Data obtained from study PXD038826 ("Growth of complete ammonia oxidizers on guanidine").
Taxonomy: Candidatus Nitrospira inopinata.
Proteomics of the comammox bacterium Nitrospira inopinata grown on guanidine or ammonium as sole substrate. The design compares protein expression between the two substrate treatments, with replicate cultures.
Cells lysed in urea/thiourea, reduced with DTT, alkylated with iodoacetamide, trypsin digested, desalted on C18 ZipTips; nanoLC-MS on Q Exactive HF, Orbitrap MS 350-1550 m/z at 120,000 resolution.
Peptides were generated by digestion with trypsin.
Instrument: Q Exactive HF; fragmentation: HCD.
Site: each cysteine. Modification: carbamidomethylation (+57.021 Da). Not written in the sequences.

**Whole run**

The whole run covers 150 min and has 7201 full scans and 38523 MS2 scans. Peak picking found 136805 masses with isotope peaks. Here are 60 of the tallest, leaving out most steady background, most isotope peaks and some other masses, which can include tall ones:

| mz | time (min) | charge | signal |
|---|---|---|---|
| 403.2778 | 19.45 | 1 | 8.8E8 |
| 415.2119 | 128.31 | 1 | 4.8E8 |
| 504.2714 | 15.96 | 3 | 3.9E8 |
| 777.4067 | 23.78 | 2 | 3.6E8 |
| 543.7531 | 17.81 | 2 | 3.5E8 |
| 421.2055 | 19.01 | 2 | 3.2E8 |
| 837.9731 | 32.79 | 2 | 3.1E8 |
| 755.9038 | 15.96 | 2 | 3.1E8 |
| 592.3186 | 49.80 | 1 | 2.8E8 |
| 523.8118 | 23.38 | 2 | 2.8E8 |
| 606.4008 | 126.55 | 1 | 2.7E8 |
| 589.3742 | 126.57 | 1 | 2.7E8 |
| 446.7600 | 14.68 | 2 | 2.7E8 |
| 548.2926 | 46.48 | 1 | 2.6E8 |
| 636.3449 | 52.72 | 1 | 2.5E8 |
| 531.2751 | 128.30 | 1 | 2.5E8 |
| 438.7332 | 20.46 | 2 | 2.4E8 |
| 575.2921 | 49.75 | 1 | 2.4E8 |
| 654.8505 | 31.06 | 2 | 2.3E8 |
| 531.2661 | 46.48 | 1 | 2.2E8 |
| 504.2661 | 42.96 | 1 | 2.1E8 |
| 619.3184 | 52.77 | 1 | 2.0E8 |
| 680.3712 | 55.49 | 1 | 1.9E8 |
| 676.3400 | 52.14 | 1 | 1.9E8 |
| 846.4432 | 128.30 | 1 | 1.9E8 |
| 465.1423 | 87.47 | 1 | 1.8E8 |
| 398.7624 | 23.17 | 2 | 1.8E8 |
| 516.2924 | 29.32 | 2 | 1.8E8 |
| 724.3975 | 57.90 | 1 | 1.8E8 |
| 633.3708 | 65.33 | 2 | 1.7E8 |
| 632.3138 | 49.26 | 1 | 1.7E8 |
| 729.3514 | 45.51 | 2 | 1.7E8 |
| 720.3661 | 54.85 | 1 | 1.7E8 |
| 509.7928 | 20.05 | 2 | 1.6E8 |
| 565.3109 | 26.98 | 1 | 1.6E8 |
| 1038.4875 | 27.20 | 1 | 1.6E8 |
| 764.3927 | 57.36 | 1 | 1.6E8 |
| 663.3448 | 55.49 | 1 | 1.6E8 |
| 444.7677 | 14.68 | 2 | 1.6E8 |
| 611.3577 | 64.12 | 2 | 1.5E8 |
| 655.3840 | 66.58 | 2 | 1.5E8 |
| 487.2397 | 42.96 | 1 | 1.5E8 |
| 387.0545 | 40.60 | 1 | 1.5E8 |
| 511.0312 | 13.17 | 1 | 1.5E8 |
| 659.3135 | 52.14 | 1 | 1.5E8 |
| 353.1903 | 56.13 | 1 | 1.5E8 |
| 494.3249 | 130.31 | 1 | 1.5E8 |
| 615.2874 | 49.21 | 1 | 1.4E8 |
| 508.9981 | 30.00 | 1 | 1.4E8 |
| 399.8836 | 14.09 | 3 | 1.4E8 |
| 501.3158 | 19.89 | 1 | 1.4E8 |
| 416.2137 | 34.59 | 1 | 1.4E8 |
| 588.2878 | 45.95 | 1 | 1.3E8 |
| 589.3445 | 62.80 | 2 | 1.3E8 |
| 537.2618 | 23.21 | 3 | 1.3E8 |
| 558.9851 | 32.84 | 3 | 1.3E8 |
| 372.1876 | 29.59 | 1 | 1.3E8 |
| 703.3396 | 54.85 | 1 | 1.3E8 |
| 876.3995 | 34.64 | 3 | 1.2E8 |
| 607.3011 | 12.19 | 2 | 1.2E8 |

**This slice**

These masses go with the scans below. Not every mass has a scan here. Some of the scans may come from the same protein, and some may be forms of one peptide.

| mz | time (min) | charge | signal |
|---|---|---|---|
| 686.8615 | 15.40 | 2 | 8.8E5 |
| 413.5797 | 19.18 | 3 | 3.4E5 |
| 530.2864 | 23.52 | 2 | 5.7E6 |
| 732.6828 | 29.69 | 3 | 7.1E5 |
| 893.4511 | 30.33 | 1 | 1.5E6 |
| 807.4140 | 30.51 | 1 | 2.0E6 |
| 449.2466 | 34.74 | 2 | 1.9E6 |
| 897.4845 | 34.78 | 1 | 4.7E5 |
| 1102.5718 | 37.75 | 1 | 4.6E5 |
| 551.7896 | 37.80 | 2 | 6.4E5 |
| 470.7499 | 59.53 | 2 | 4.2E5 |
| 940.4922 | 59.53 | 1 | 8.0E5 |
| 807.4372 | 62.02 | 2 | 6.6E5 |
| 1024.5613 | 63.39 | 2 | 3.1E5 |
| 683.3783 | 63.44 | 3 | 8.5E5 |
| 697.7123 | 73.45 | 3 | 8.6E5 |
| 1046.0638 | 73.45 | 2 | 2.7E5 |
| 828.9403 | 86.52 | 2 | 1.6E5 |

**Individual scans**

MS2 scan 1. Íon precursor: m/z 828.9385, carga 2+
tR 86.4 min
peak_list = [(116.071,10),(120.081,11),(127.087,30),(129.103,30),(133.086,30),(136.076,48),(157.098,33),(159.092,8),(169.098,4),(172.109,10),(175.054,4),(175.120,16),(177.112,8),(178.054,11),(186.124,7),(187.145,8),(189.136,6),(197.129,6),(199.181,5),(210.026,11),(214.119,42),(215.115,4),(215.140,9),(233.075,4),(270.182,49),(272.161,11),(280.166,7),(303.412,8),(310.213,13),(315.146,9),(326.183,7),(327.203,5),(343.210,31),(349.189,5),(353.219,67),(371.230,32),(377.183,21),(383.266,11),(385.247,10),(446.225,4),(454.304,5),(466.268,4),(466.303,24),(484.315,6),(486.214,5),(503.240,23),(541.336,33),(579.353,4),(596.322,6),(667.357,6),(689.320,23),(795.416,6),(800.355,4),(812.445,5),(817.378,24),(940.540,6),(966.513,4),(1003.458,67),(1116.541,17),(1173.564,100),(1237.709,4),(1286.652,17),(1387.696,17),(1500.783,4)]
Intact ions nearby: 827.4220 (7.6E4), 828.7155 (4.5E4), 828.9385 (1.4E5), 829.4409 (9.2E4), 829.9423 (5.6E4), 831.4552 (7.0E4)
What it could be:
1. [Carbamyl]-IITLGIWQWCPAR 90%
Protein: Lipoprotein (NITINOP_1896, A0A0S4KWS9, Candidatus Nitrospira)
Annotated peaks: {"129.103": "a1", "157.098": "b1", "159.092": "imm W", "169.098": "PA internal", "175.120": "y1", "187.145": "IT-28 internal", "197.129": "IT-18 internal", "215.140": "IT internal", "270.182": "b2", "272.161": "TLG internal", "315.146": "WQ internal", "326.183": "y3-17", "343.210": "y3", "353.219": "b3-18", "371.230": "b3", "385.247": "ITLG internal", "466.303": "b4-18", "484.315": "b4", "486.214": "y4-17", "503.240": "y4", "541.336": "b5", "689.320": "y5", "800.355": "y6-17", "817.378": "y6", "1003.458": "y7", "1116.541": "y8", "1173.564": "y9", "1286.652": "y10", "1387.696": "y11", "1500.783": "y12"}

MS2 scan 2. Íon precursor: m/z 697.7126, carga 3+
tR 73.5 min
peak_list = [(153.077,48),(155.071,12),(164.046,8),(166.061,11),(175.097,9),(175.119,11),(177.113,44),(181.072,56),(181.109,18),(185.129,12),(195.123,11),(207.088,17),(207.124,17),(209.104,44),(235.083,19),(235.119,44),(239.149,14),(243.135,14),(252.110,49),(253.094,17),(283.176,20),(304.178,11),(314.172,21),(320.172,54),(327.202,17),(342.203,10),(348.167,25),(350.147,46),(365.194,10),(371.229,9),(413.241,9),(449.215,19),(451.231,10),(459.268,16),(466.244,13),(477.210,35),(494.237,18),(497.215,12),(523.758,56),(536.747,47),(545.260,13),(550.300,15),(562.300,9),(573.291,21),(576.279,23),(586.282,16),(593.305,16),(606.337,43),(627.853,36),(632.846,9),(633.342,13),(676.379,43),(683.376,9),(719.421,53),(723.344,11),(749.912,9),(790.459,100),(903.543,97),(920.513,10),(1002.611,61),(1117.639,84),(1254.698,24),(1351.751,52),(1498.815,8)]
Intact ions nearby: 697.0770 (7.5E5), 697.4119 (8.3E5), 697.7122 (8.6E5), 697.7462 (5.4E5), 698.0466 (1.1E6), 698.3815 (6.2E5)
What it could be:
1. [Carbamyl]-HALEVFPHDVLALFNLGR 85%
Protein: Uncharacterized protein (NITINOP_3300, A0A0S4KY70, Candidatus Nitrospira)
Annotated peaks: {"153.077": "a1", "175.119": "y1", "181.072": "b1", "185.129": "AL internal", "207.124": "PH-28 internal", "235.119": "PH internal", "243.135": "LE internal", "252.110": "b2", "253.094": "HD internal", "314.172": "ALE internal", "342.203": "LEV internal", "350.147": "PHD internal", "365.194": "b3", "413.241": "ALEV internal", "449.215": "PHDV internal", "459.268": "y4", "466.244": "a4", "494.237": "b4", "497.215": "FPHD internal", "545.260": "b9(2+)", "562.300": "PHDVL internal", "593.305": "b5", "606.337": "y5", "627.853": "y11(2+)", "633.342": "PHDVLA internal", "676.379": "y12(2+)", "719.421": "y6", "749.912": "y13(2+)", "790.459": "y7", "903.543": "y8", "920.513": "y16(2+)", "1002.611": "y9", "1117.639": "y10", "1254.698": "y11", "1351.751": "y12", "1498.815": "y13"}

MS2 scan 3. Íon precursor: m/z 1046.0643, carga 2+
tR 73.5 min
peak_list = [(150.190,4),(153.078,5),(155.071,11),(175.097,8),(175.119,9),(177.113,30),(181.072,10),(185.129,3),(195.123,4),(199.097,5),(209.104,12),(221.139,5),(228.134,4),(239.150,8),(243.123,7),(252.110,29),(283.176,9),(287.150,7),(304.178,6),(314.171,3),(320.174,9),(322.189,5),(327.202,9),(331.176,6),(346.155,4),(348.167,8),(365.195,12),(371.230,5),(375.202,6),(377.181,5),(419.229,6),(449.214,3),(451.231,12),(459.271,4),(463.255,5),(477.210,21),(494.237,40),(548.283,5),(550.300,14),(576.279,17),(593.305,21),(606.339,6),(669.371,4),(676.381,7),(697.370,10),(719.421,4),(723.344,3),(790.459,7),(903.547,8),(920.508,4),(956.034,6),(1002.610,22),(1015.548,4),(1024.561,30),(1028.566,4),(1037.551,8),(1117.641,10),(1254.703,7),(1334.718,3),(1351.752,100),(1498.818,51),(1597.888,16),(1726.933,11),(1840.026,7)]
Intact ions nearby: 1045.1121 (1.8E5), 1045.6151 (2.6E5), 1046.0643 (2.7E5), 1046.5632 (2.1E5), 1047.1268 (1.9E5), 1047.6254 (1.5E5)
Same neutral mass as scan 2, in a different charge state and at about the same time. The peaks in common include that scan's y8, y9, y10, y11, y12, y12(2+), y13 and y16(2+).
What it could be:
1. [Carbamyl]-HALEVFPHDVLALFNLGR 90%
Protein: Uncharacterized protein (NITINOP_3300, A0A0S4KY70, Candidatus Nitrospira)
Annotated peaks: {"153.078": "a1", "175.119": "y1", "181.072": "b1", "185.129": "AL internal", "228.134": "NL internal", "252.110": "b2", "314.171": "ALE internal", "365.195": "b3", "375.202": "LFN internal", "449.214": "PHDV internal", "459.271": "y4", "494.237": "b4", "593.305": "b5", "606.339": "y5", "676.381": "y12(2+)", "719.421": "y6", "790.459": "y7", "903.547": "y8", "920.508": "y16(2+)", "956.034": "y17(2+)", "1002.610": "y9", "1037.551": "precursor-17(2+)", "1117.641": "y10", "1254.703": "y11", "1334.718": "y12-17", "1351.752": "y12", "1498.818": "y13", "1597.888": "y14", "1726.933": "y15", "1840.026": "y16"}

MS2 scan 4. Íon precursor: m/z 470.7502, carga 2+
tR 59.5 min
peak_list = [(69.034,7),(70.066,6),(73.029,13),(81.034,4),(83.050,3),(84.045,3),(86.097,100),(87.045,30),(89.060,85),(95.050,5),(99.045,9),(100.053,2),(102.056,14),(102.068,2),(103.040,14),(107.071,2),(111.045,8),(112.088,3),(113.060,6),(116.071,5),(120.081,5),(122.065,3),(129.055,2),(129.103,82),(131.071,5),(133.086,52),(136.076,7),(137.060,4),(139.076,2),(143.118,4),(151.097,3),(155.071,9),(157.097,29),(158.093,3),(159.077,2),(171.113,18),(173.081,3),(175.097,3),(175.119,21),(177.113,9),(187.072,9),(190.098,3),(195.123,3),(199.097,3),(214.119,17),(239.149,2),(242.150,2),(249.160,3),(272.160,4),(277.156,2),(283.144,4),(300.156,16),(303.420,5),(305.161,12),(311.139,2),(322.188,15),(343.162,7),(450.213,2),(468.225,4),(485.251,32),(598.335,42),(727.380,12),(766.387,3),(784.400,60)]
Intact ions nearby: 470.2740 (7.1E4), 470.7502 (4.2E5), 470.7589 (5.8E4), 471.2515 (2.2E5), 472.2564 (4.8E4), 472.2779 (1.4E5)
What it could be:
1. [Carbamyl]-LGELYFR 90%
Protein: Uncharacterized protein (NITINOP_3300, A0A0S4KY70, Candidatus Nitrospira)
Annotated peaks: {"84.045": "imm E-18", "86.097": "imm L/I", "102.056": "imm E", "112.088": "imm R-17", "120.081": "imm F", "129.103": "a1", "136.076": "imm Y", "157.097": "b1", "158.093": "y1-17", "159.077": "GE-28 internal", "175.119": "y1", "187.072": "GE internal", "214.119": "b2", "249.160": "LY-28 internal", "277.156": "LY internal", "283.144": "YF-28 internal", "300.156": "GEL internal", "305.161": "y2-17", "311.139": "YF internal", "322.188": "y2", "343.162": "b3", "468.225": "y3-17", "485.251": "y3", "598.335": "y4", "727.380": "y5", "784.400": "y6"}

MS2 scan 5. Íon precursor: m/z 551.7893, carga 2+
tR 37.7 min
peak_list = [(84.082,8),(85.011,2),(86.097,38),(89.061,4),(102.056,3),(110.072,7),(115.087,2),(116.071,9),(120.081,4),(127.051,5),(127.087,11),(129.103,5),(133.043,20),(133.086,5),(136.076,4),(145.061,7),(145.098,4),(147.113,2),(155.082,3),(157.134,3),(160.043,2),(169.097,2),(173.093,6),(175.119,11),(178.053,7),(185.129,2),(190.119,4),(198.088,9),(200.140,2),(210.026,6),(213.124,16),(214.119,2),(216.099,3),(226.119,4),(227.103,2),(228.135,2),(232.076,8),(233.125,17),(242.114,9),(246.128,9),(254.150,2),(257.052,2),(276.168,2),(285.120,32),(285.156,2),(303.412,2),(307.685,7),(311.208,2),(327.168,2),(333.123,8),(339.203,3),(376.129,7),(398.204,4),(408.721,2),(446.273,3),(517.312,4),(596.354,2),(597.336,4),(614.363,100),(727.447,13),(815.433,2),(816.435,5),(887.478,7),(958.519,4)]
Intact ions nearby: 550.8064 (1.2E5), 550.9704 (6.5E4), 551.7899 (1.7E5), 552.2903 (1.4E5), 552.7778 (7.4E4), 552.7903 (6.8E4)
What it could be:
1. [Carbamyl]-TACIPAGLTR 90%
Protein: Lipoprotein (NITINOP_1896, A0A0S4KWS9, Candidatus Nitrospira)
Annotated peaks: {"86.097": "imm L/I", "133.043": "imm C(cam)", "145.061": "b1", "169.097": "PA internal", "175.119": "y1", "198.088": "b2-18", "216.099": "b2", "226.119": "PAG internal", "232.076": "AC internal", "276.168": "y2", "307.685": "y6(2+)", "339.203": "IPAG internal", "376.129": "b3", "446.273": "y4", "517.312": "y5", "596.354": "y6-18", "597.336": "y6-17", "614.363": "y6", "727.447": "y7", "887.478": "y8", "958.519": "y9"}

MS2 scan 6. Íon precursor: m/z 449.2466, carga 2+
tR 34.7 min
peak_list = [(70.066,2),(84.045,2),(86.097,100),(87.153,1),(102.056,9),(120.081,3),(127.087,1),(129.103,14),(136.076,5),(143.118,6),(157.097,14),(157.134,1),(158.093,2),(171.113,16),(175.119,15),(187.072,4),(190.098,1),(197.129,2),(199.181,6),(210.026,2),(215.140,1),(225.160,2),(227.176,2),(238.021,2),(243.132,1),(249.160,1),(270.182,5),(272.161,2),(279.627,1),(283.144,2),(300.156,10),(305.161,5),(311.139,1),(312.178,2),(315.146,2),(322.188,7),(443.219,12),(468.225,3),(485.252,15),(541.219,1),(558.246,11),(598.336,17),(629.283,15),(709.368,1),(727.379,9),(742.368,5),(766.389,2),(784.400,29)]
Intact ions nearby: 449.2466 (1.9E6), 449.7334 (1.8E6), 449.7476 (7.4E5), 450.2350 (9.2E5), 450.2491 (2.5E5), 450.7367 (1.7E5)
Relative to scan 4, the neutral mass is about 43.01 Da lighter. The peaks in common include scan 4's y1, y2, y3, y4, y5 and y6. Moved by the same mass: that scan's b2 to 171.113, b3 to 300.156.
What it could be:
1. LGELYFR 99%
Protein: Uncharacterized protein (NITINOP_3300, A0A0S4KY70, Candidatus Nitrospira)
Annotated peaks: {"84.045": "imm E-18", "86.097": "imm L/I", "102.056": "imm E", "120.081": "imm F", "136.076": "imm Y", "143.118": "a2", "158.093": "y1-17", "171.113": "b2", "175.119": "y1", "187.072": "GE internal", "215.140": "EL-28 internal", "243.132": "EL internal", "272.161": "a3", "283.144": "YF-28 internal", "300.156": "b3", "305.161": "y2-17", "311.139": "YF internal", "322.188": "y2", "468.225": "y3-17", "485.252": "y3", "598.336": "y4", "709.368": "y5-18", "727.379": "y5", "766.389": "y6-18", "784.400": "y6"}

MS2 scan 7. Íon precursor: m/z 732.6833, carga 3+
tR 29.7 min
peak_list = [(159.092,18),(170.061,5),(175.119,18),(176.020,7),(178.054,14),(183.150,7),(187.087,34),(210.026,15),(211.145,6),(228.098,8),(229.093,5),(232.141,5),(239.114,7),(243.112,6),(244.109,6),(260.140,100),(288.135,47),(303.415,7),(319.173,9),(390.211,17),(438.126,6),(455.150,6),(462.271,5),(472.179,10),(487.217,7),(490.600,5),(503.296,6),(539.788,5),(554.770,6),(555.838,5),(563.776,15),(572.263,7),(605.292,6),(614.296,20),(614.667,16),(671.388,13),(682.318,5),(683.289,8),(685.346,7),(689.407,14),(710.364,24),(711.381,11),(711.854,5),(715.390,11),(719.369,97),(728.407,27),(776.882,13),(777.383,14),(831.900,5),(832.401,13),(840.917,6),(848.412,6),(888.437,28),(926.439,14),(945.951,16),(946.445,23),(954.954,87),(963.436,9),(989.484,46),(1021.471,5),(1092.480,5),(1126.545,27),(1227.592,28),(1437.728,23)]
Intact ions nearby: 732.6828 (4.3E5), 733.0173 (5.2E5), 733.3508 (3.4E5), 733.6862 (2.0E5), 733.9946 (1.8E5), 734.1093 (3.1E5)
What it could be:
1. TWGGNQDPITHTCGPALASGR 99%
Protein: Alginate export domain-containing protein (NITINOP_0894, A0A0S4KRA1, Candidatus Nitrospira)
Annotated peaks: {"159.092": "imm W", "175.119": "y1", "183.150": "PI-28 internal", "211.145": "PI internal", "229.093": "GGN internal", "232.141": "y2", "239.114": "TH internal", "244.109": "WG internal", "260.140": "a2", "288.135": "b2", "319.173": "y3", "390.211": "y4", "503.296": "y5", "554.770": "y11-18(2+)", "563.776": "y11(2+)", "605.292": "y12-18(2+)", "614.296": "y12(2+)", "671.388": "y7", "710.364": "y14-18(2+)", "711.381": "y8-17", "719.369": "y14(2+)", "728.407": "y8", "776.882": "y15(2+)", "777.383": "y15(2+) M+1", "831.900": "y16-18(2+)", "832.401": "y16-17(2+)", "840.917": "y16(2+)", "888.437": "y9", "926.439": "y18(2+)", "945.951": "y19-18(2+)", "946.445": "y19-17(2+)", "954.954": "y19(2+)", "989.484": "y10", "1126.545": "y11", "1227.592": "y12", "1437.728": "y14"}

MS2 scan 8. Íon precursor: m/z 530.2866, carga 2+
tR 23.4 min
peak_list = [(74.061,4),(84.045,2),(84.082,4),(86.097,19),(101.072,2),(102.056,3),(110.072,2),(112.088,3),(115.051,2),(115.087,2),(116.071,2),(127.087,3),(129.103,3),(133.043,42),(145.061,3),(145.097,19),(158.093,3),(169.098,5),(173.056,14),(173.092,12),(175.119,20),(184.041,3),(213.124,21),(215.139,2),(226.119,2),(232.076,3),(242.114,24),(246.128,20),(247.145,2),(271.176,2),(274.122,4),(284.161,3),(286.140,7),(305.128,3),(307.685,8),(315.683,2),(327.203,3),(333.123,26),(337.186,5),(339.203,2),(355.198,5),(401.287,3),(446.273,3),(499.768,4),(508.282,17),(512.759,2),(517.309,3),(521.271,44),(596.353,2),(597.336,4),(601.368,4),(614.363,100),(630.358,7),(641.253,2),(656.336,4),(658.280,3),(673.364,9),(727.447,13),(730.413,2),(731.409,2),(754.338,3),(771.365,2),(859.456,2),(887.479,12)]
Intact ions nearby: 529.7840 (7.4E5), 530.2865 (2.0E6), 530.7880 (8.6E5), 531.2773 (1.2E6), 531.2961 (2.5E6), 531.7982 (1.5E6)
Compared with scan 5, the neutral mass is about 43.01 Da lighter. Recurring here: that scan's y1, y4, y5, y6, y6(2+), y7 and y8. Moved by the same mass: scan 5's b2 to 173.092, b3 to 333.123.
What it could be:
1. TACIPAGLTR 99%
Protein: Lipoprotein (NITINOP_1896, A0A0S4KWS9, Candidatus Nitrospira)
Annotated peaks: {"74.061": "a1", "86.097": "imm L/I", "112.088": "imm R-17", "133.043": "imm C(cam)", "145.097": "a2", "158.093": "y1-17", "169.098": "PA internal", "173.092": "b2", "175.119": "y1", "215.139": "LT internal", "226.119": "PAG internal", "232.076": "AC internal", "246.128": "CI-28 internal", "274.122": "CI internal", "305.128": "a3", "307.685": "y6(2+)", "333.123": "b3", "339.203": "IPAG internal", "446.273": "y4", "517.309": "y5", "596.353": "y6-18", "597.336": "y6-17", "614.363": "y6", "727.447": "y7", "887.479": "y8"}

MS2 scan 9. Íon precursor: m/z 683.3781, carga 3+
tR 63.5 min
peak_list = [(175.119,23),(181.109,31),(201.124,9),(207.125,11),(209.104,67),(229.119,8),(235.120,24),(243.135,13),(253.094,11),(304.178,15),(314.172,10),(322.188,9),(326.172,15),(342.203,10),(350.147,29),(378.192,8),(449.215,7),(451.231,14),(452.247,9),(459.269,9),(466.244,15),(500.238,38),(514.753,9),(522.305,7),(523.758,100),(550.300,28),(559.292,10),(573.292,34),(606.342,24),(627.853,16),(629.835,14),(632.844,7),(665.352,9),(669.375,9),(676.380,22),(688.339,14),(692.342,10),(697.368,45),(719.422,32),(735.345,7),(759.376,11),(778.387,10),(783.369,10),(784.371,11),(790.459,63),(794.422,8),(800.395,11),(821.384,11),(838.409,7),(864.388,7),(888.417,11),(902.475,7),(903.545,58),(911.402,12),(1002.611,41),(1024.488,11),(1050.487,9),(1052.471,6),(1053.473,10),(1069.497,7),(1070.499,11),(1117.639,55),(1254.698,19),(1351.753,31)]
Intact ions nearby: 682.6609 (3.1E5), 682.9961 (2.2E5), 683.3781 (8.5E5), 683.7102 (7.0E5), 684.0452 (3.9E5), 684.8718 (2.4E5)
Against scan 3, the neutral mass is about 43.00 Da lighter. Recurring here: that scan's y6, y7, y8, y9, y10, y11, y12 and y12(2+). Moved by the same mass: that scan's b2 to 209.104, b3 to 322.188, b4 to 451.231, b5 to 550.300.
What it could be:
1. HALEVFPHDVLALFNLGR 99%
Protein: Uncharacterized protein (NITINOP_3300, A0A0S4KY70, Candidatus Nitrospira)
Annotated peaks: {"175.119": "y1", "181.109": "a2", "201.124": "EV-28 internal", "207.125": "PH-28 internal", "209.104": "b2", "229.119": "EV internal", "235.120": "PH internal", "243.135": "LE internal", "253.094": "HD internal", "304.178": "b3-18", "314.172": "ALE internal", "322.188": "b3", "342.203": "LEV internal", "350.147": "PHD internal", "449.215": "PHDV internal", "451.231": "b4", "459.269": "y4", "466.244": "b8(2+)", "514.753": "b9-18(2+)", "522.305": "a5", "523.758": "b9(2+)", "550.300": "b5", "573.292": "b10(2+)", "606.342": "y5", "627.853": "y11(2+)", "629.835": "b11(2+)", "665.352": "b12(2+)", "669.375": "a6", "676.380": "y12(2+)", "697.368": "b6", "719.422": "y6", "790.459": "y7", "794.422": "b7", "903.545": "y8", "1002.611": "y9", "1117.639": "y10", "1254.698": "y11", "1351.753": "y12"}

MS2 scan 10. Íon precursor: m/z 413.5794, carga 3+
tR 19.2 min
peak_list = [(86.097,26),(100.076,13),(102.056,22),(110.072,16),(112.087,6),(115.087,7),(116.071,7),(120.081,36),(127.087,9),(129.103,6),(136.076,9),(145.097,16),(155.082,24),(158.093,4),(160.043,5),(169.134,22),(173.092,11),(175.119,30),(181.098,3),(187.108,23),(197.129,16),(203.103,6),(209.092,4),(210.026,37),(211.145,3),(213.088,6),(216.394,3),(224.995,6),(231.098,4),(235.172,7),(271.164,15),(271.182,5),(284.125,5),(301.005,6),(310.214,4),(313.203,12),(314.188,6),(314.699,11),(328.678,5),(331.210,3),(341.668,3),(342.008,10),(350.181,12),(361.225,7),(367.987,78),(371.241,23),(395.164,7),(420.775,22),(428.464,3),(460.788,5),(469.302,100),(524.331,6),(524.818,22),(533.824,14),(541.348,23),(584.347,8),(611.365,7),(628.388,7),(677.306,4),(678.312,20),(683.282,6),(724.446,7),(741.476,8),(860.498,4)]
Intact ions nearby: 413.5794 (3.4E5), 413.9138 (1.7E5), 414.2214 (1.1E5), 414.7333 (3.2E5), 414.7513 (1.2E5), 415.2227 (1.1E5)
What it could be:
1. ATEPVLSPIRR 99%
Protein: YggT family protein (NITINOP_0286, A0A0S4KQ18, Candidatus Nitrospira)
Annotated peaks: {"86.097": "imm L/I", "102.056": "imm E", "112.087": "imm R-17", "145.097": "a2", "155.082": "b2-18", "158.093": "y1-17", "169.134": "PV-28 internal", "173.092": "b2", "175.119": "y1", "197.129": "PV internal", "203.103": "TE-28 internal", "211.145": "PI internal", "213.088": "TE-18 internal", "231.098": "TE internal", "271.182": "y4(2+)", "284.125": "b3-18", "310.214": "PVL internal", "313.203": "y8(3+)", "314.699": "y5(2+)", "371.241": "y6(2+)", "420.775": "y7(2+)", "460.788": "y8-17(2+)", "469.302": "y8(2+)", "524.331": "y4-17", "524.818": "y9-18(2+)", "533.824": "y9(2+)", "584.347": "y10(2+)", "611.365": "y5-17", "628.388": "y5", "724.446": "y6-17", "741.476": "y6"}

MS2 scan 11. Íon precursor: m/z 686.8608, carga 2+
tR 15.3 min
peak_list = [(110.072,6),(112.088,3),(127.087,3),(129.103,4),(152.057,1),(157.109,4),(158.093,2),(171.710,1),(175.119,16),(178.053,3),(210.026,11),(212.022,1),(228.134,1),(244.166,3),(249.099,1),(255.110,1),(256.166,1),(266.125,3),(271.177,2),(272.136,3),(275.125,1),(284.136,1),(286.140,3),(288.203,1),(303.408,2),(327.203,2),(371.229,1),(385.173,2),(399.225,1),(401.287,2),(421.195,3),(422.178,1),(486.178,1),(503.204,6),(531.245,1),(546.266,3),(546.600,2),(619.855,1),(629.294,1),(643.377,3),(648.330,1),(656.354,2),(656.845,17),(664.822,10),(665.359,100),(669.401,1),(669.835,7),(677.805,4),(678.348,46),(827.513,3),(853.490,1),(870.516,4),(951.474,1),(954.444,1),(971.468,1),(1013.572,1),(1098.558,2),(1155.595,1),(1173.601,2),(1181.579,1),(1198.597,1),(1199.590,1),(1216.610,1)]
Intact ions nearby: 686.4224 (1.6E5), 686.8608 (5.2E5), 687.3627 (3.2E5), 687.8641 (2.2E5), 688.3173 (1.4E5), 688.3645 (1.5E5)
What it could be:
1. RCGEPSK[Carbamyl]LINR 40%
Protein: Lipoprotein (NITINOP_1896, A0A0S4KWS9, Candidatus Nitrospira), if the peptide is right
Annotated peaks: {"112.088": "imm R-17", "157.109": "y1-18", "158.093": "y1-17", "175.119": "y1", "272.136": "y2-17", "486.178": "b4-17", "503.204": "b4", "669.401": "y5-17", "678.348": "precursor-17(2+)", "853.490": "y7-17", "870.516": "y7", "954.444": "b8-17", "971.468": "b8", "1181.579": "b10-17", "1198.597": "b10", "1199.590": "y10-17", "1216.610": "y10"}

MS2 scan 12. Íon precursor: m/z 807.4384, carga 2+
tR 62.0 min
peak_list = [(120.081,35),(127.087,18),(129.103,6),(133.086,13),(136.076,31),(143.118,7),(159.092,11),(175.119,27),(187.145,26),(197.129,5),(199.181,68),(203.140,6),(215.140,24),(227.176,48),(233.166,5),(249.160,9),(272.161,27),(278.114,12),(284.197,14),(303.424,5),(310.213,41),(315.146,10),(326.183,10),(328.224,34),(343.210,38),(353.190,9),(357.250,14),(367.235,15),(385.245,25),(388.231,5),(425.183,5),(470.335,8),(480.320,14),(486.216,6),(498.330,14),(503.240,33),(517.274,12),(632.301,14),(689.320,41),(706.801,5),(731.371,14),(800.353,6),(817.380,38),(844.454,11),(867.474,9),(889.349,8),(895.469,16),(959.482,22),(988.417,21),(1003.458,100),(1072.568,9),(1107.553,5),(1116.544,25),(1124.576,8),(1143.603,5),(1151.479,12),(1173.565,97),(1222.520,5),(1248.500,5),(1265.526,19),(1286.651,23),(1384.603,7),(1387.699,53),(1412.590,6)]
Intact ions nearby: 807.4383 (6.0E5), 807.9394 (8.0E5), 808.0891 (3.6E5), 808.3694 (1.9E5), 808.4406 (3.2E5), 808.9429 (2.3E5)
Compared with scan 1, the neutral mass is about 43.00 Da lighter. Shared peaks include scan 1's y4, y5, y6, y7, y8, y9, y10 and y11. Shifted by that mass: scan 1's b2 to 227.176, b3 to 328.224, b5 to 498.330.
What it could be:
1. IITLGIWQWCPAR 99%
Protein: Lipoprotein (NITINOP_1896, A0A0S4KWS9, Candidatus Nitrospira)
Annotated peaks: {"159.092": "imm W", "175.119": "y1", "187.145": "IT-28 internal", "197.129": "IT-18 internal", "199.181": "a2", "215.140": "IT internal", "227.176": "b2", "272.161": "TLG internal", "284.197": "LGI internal", "310.213": "b3-18", "315.146": "WQ internal", "326.183": "y3-17", "328.224": "b3", "343.210": "y3", "385.245": "ITLG internal", "470.335": "a5", "480.320": "b5-18", "486.216": "y4-17", "498.330": "b5", "503.240": "y4", "689.320": "y5", "800.353": "y6-17", "817.380": "y6", "1003.458": "y7", "1116.544": "y8", "1173.565": "y9", "1286.651": "y10", "1387.699": "y11"}

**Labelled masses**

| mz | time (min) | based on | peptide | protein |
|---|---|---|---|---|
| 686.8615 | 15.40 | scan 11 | RCGEPSK[Carbamyl]LINR (only a guess) | Lipoprotein (A0A0S4KWS9), if the peptide is right |
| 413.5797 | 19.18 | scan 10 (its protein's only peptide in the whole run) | ATEPVLSPIRR | YggT family protein (A0A0S4KQ18) (rests on one peptide) |
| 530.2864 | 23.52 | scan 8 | TACIPAGLTR | Lipoprotein (A0A0S4KWS9) |
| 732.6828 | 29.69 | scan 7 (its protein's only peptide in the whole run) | TWGGNQDPITHTCGPALASGR | Alginate export domain-containing protein (A0A0S4KRA1) (rests on one peptide) |
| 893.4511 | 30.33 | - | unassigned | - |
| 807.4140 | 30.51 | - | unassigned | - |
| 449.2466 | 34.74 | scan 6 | LGELYFR | Uncharacterized protein (A0A0S4KY70) |
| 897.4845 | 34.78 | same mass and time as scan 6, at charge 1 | LGELYFR | Uncharacterized protein (A0A0S4KY70) |
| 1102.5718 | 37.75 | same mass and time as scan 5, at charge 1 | [Carbamyl]-TACIPAGLTR | Lipoprotein (A0A0S4KWS9) |
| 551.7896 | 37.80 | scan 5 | [Carbamyl]-TACIPAGLTR | Lipoprotein (A0A0S4KWS9) |
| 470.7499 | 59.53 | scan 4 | [Carbamyl]-LGELYFR | Uncharacterized protein (A0A0S4KY70) |
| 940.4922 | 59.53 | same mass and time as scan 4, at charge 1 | [Carbamyl]-LGELYFR | Uncharacterized protein (A0A0S4KY70) |
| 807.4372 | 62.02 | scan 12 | IITLGIWQWCPAR | Lipoprotein (A0A0S4KWS9) |
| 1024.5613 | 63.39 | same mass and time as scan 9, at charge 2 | HALEVFPHDVLALFNLGR | Uncharacterized protein (A0A0S4KY70) |
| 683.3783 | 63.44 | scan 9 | HALEVFPHDVLALFNLGR | Uncharacterized protein (A0A0S4KY70) |
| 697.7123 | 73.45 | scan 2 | [Carbamyl]-HALEVFPHDVLALFNLGR | Uncharacterized protein (A0A0S4KY70) |
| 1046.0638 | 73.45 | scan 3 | [Carbamyl]-HALEVFPHDVLALFNLGR | Uncharacterized protein (A0A0S4KY70) |
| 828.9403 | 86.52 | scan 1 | [Carbamyl]-IITLGIWQWCPAR | Lipoprotein (A0A0S4KWS9) |

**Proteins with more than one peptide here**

- Scans 1, 5, 8 and 12: 2 peptides of Lipoprotein (NITINOP_1896, A0A0S4KWS9, Candidatus Nitrospira). These scans cover residues 98-120 of its 129 residues. Scan 11 may belong here too.
- Scans 2, 3, 4, 6 and 9: 2 peptides of Uncharacterized protein (NITINOP_3300, A0A0S4KY70, Candidatus Nitrospira). These scans cover residues 53-59 and 114-131 of its 273 residues.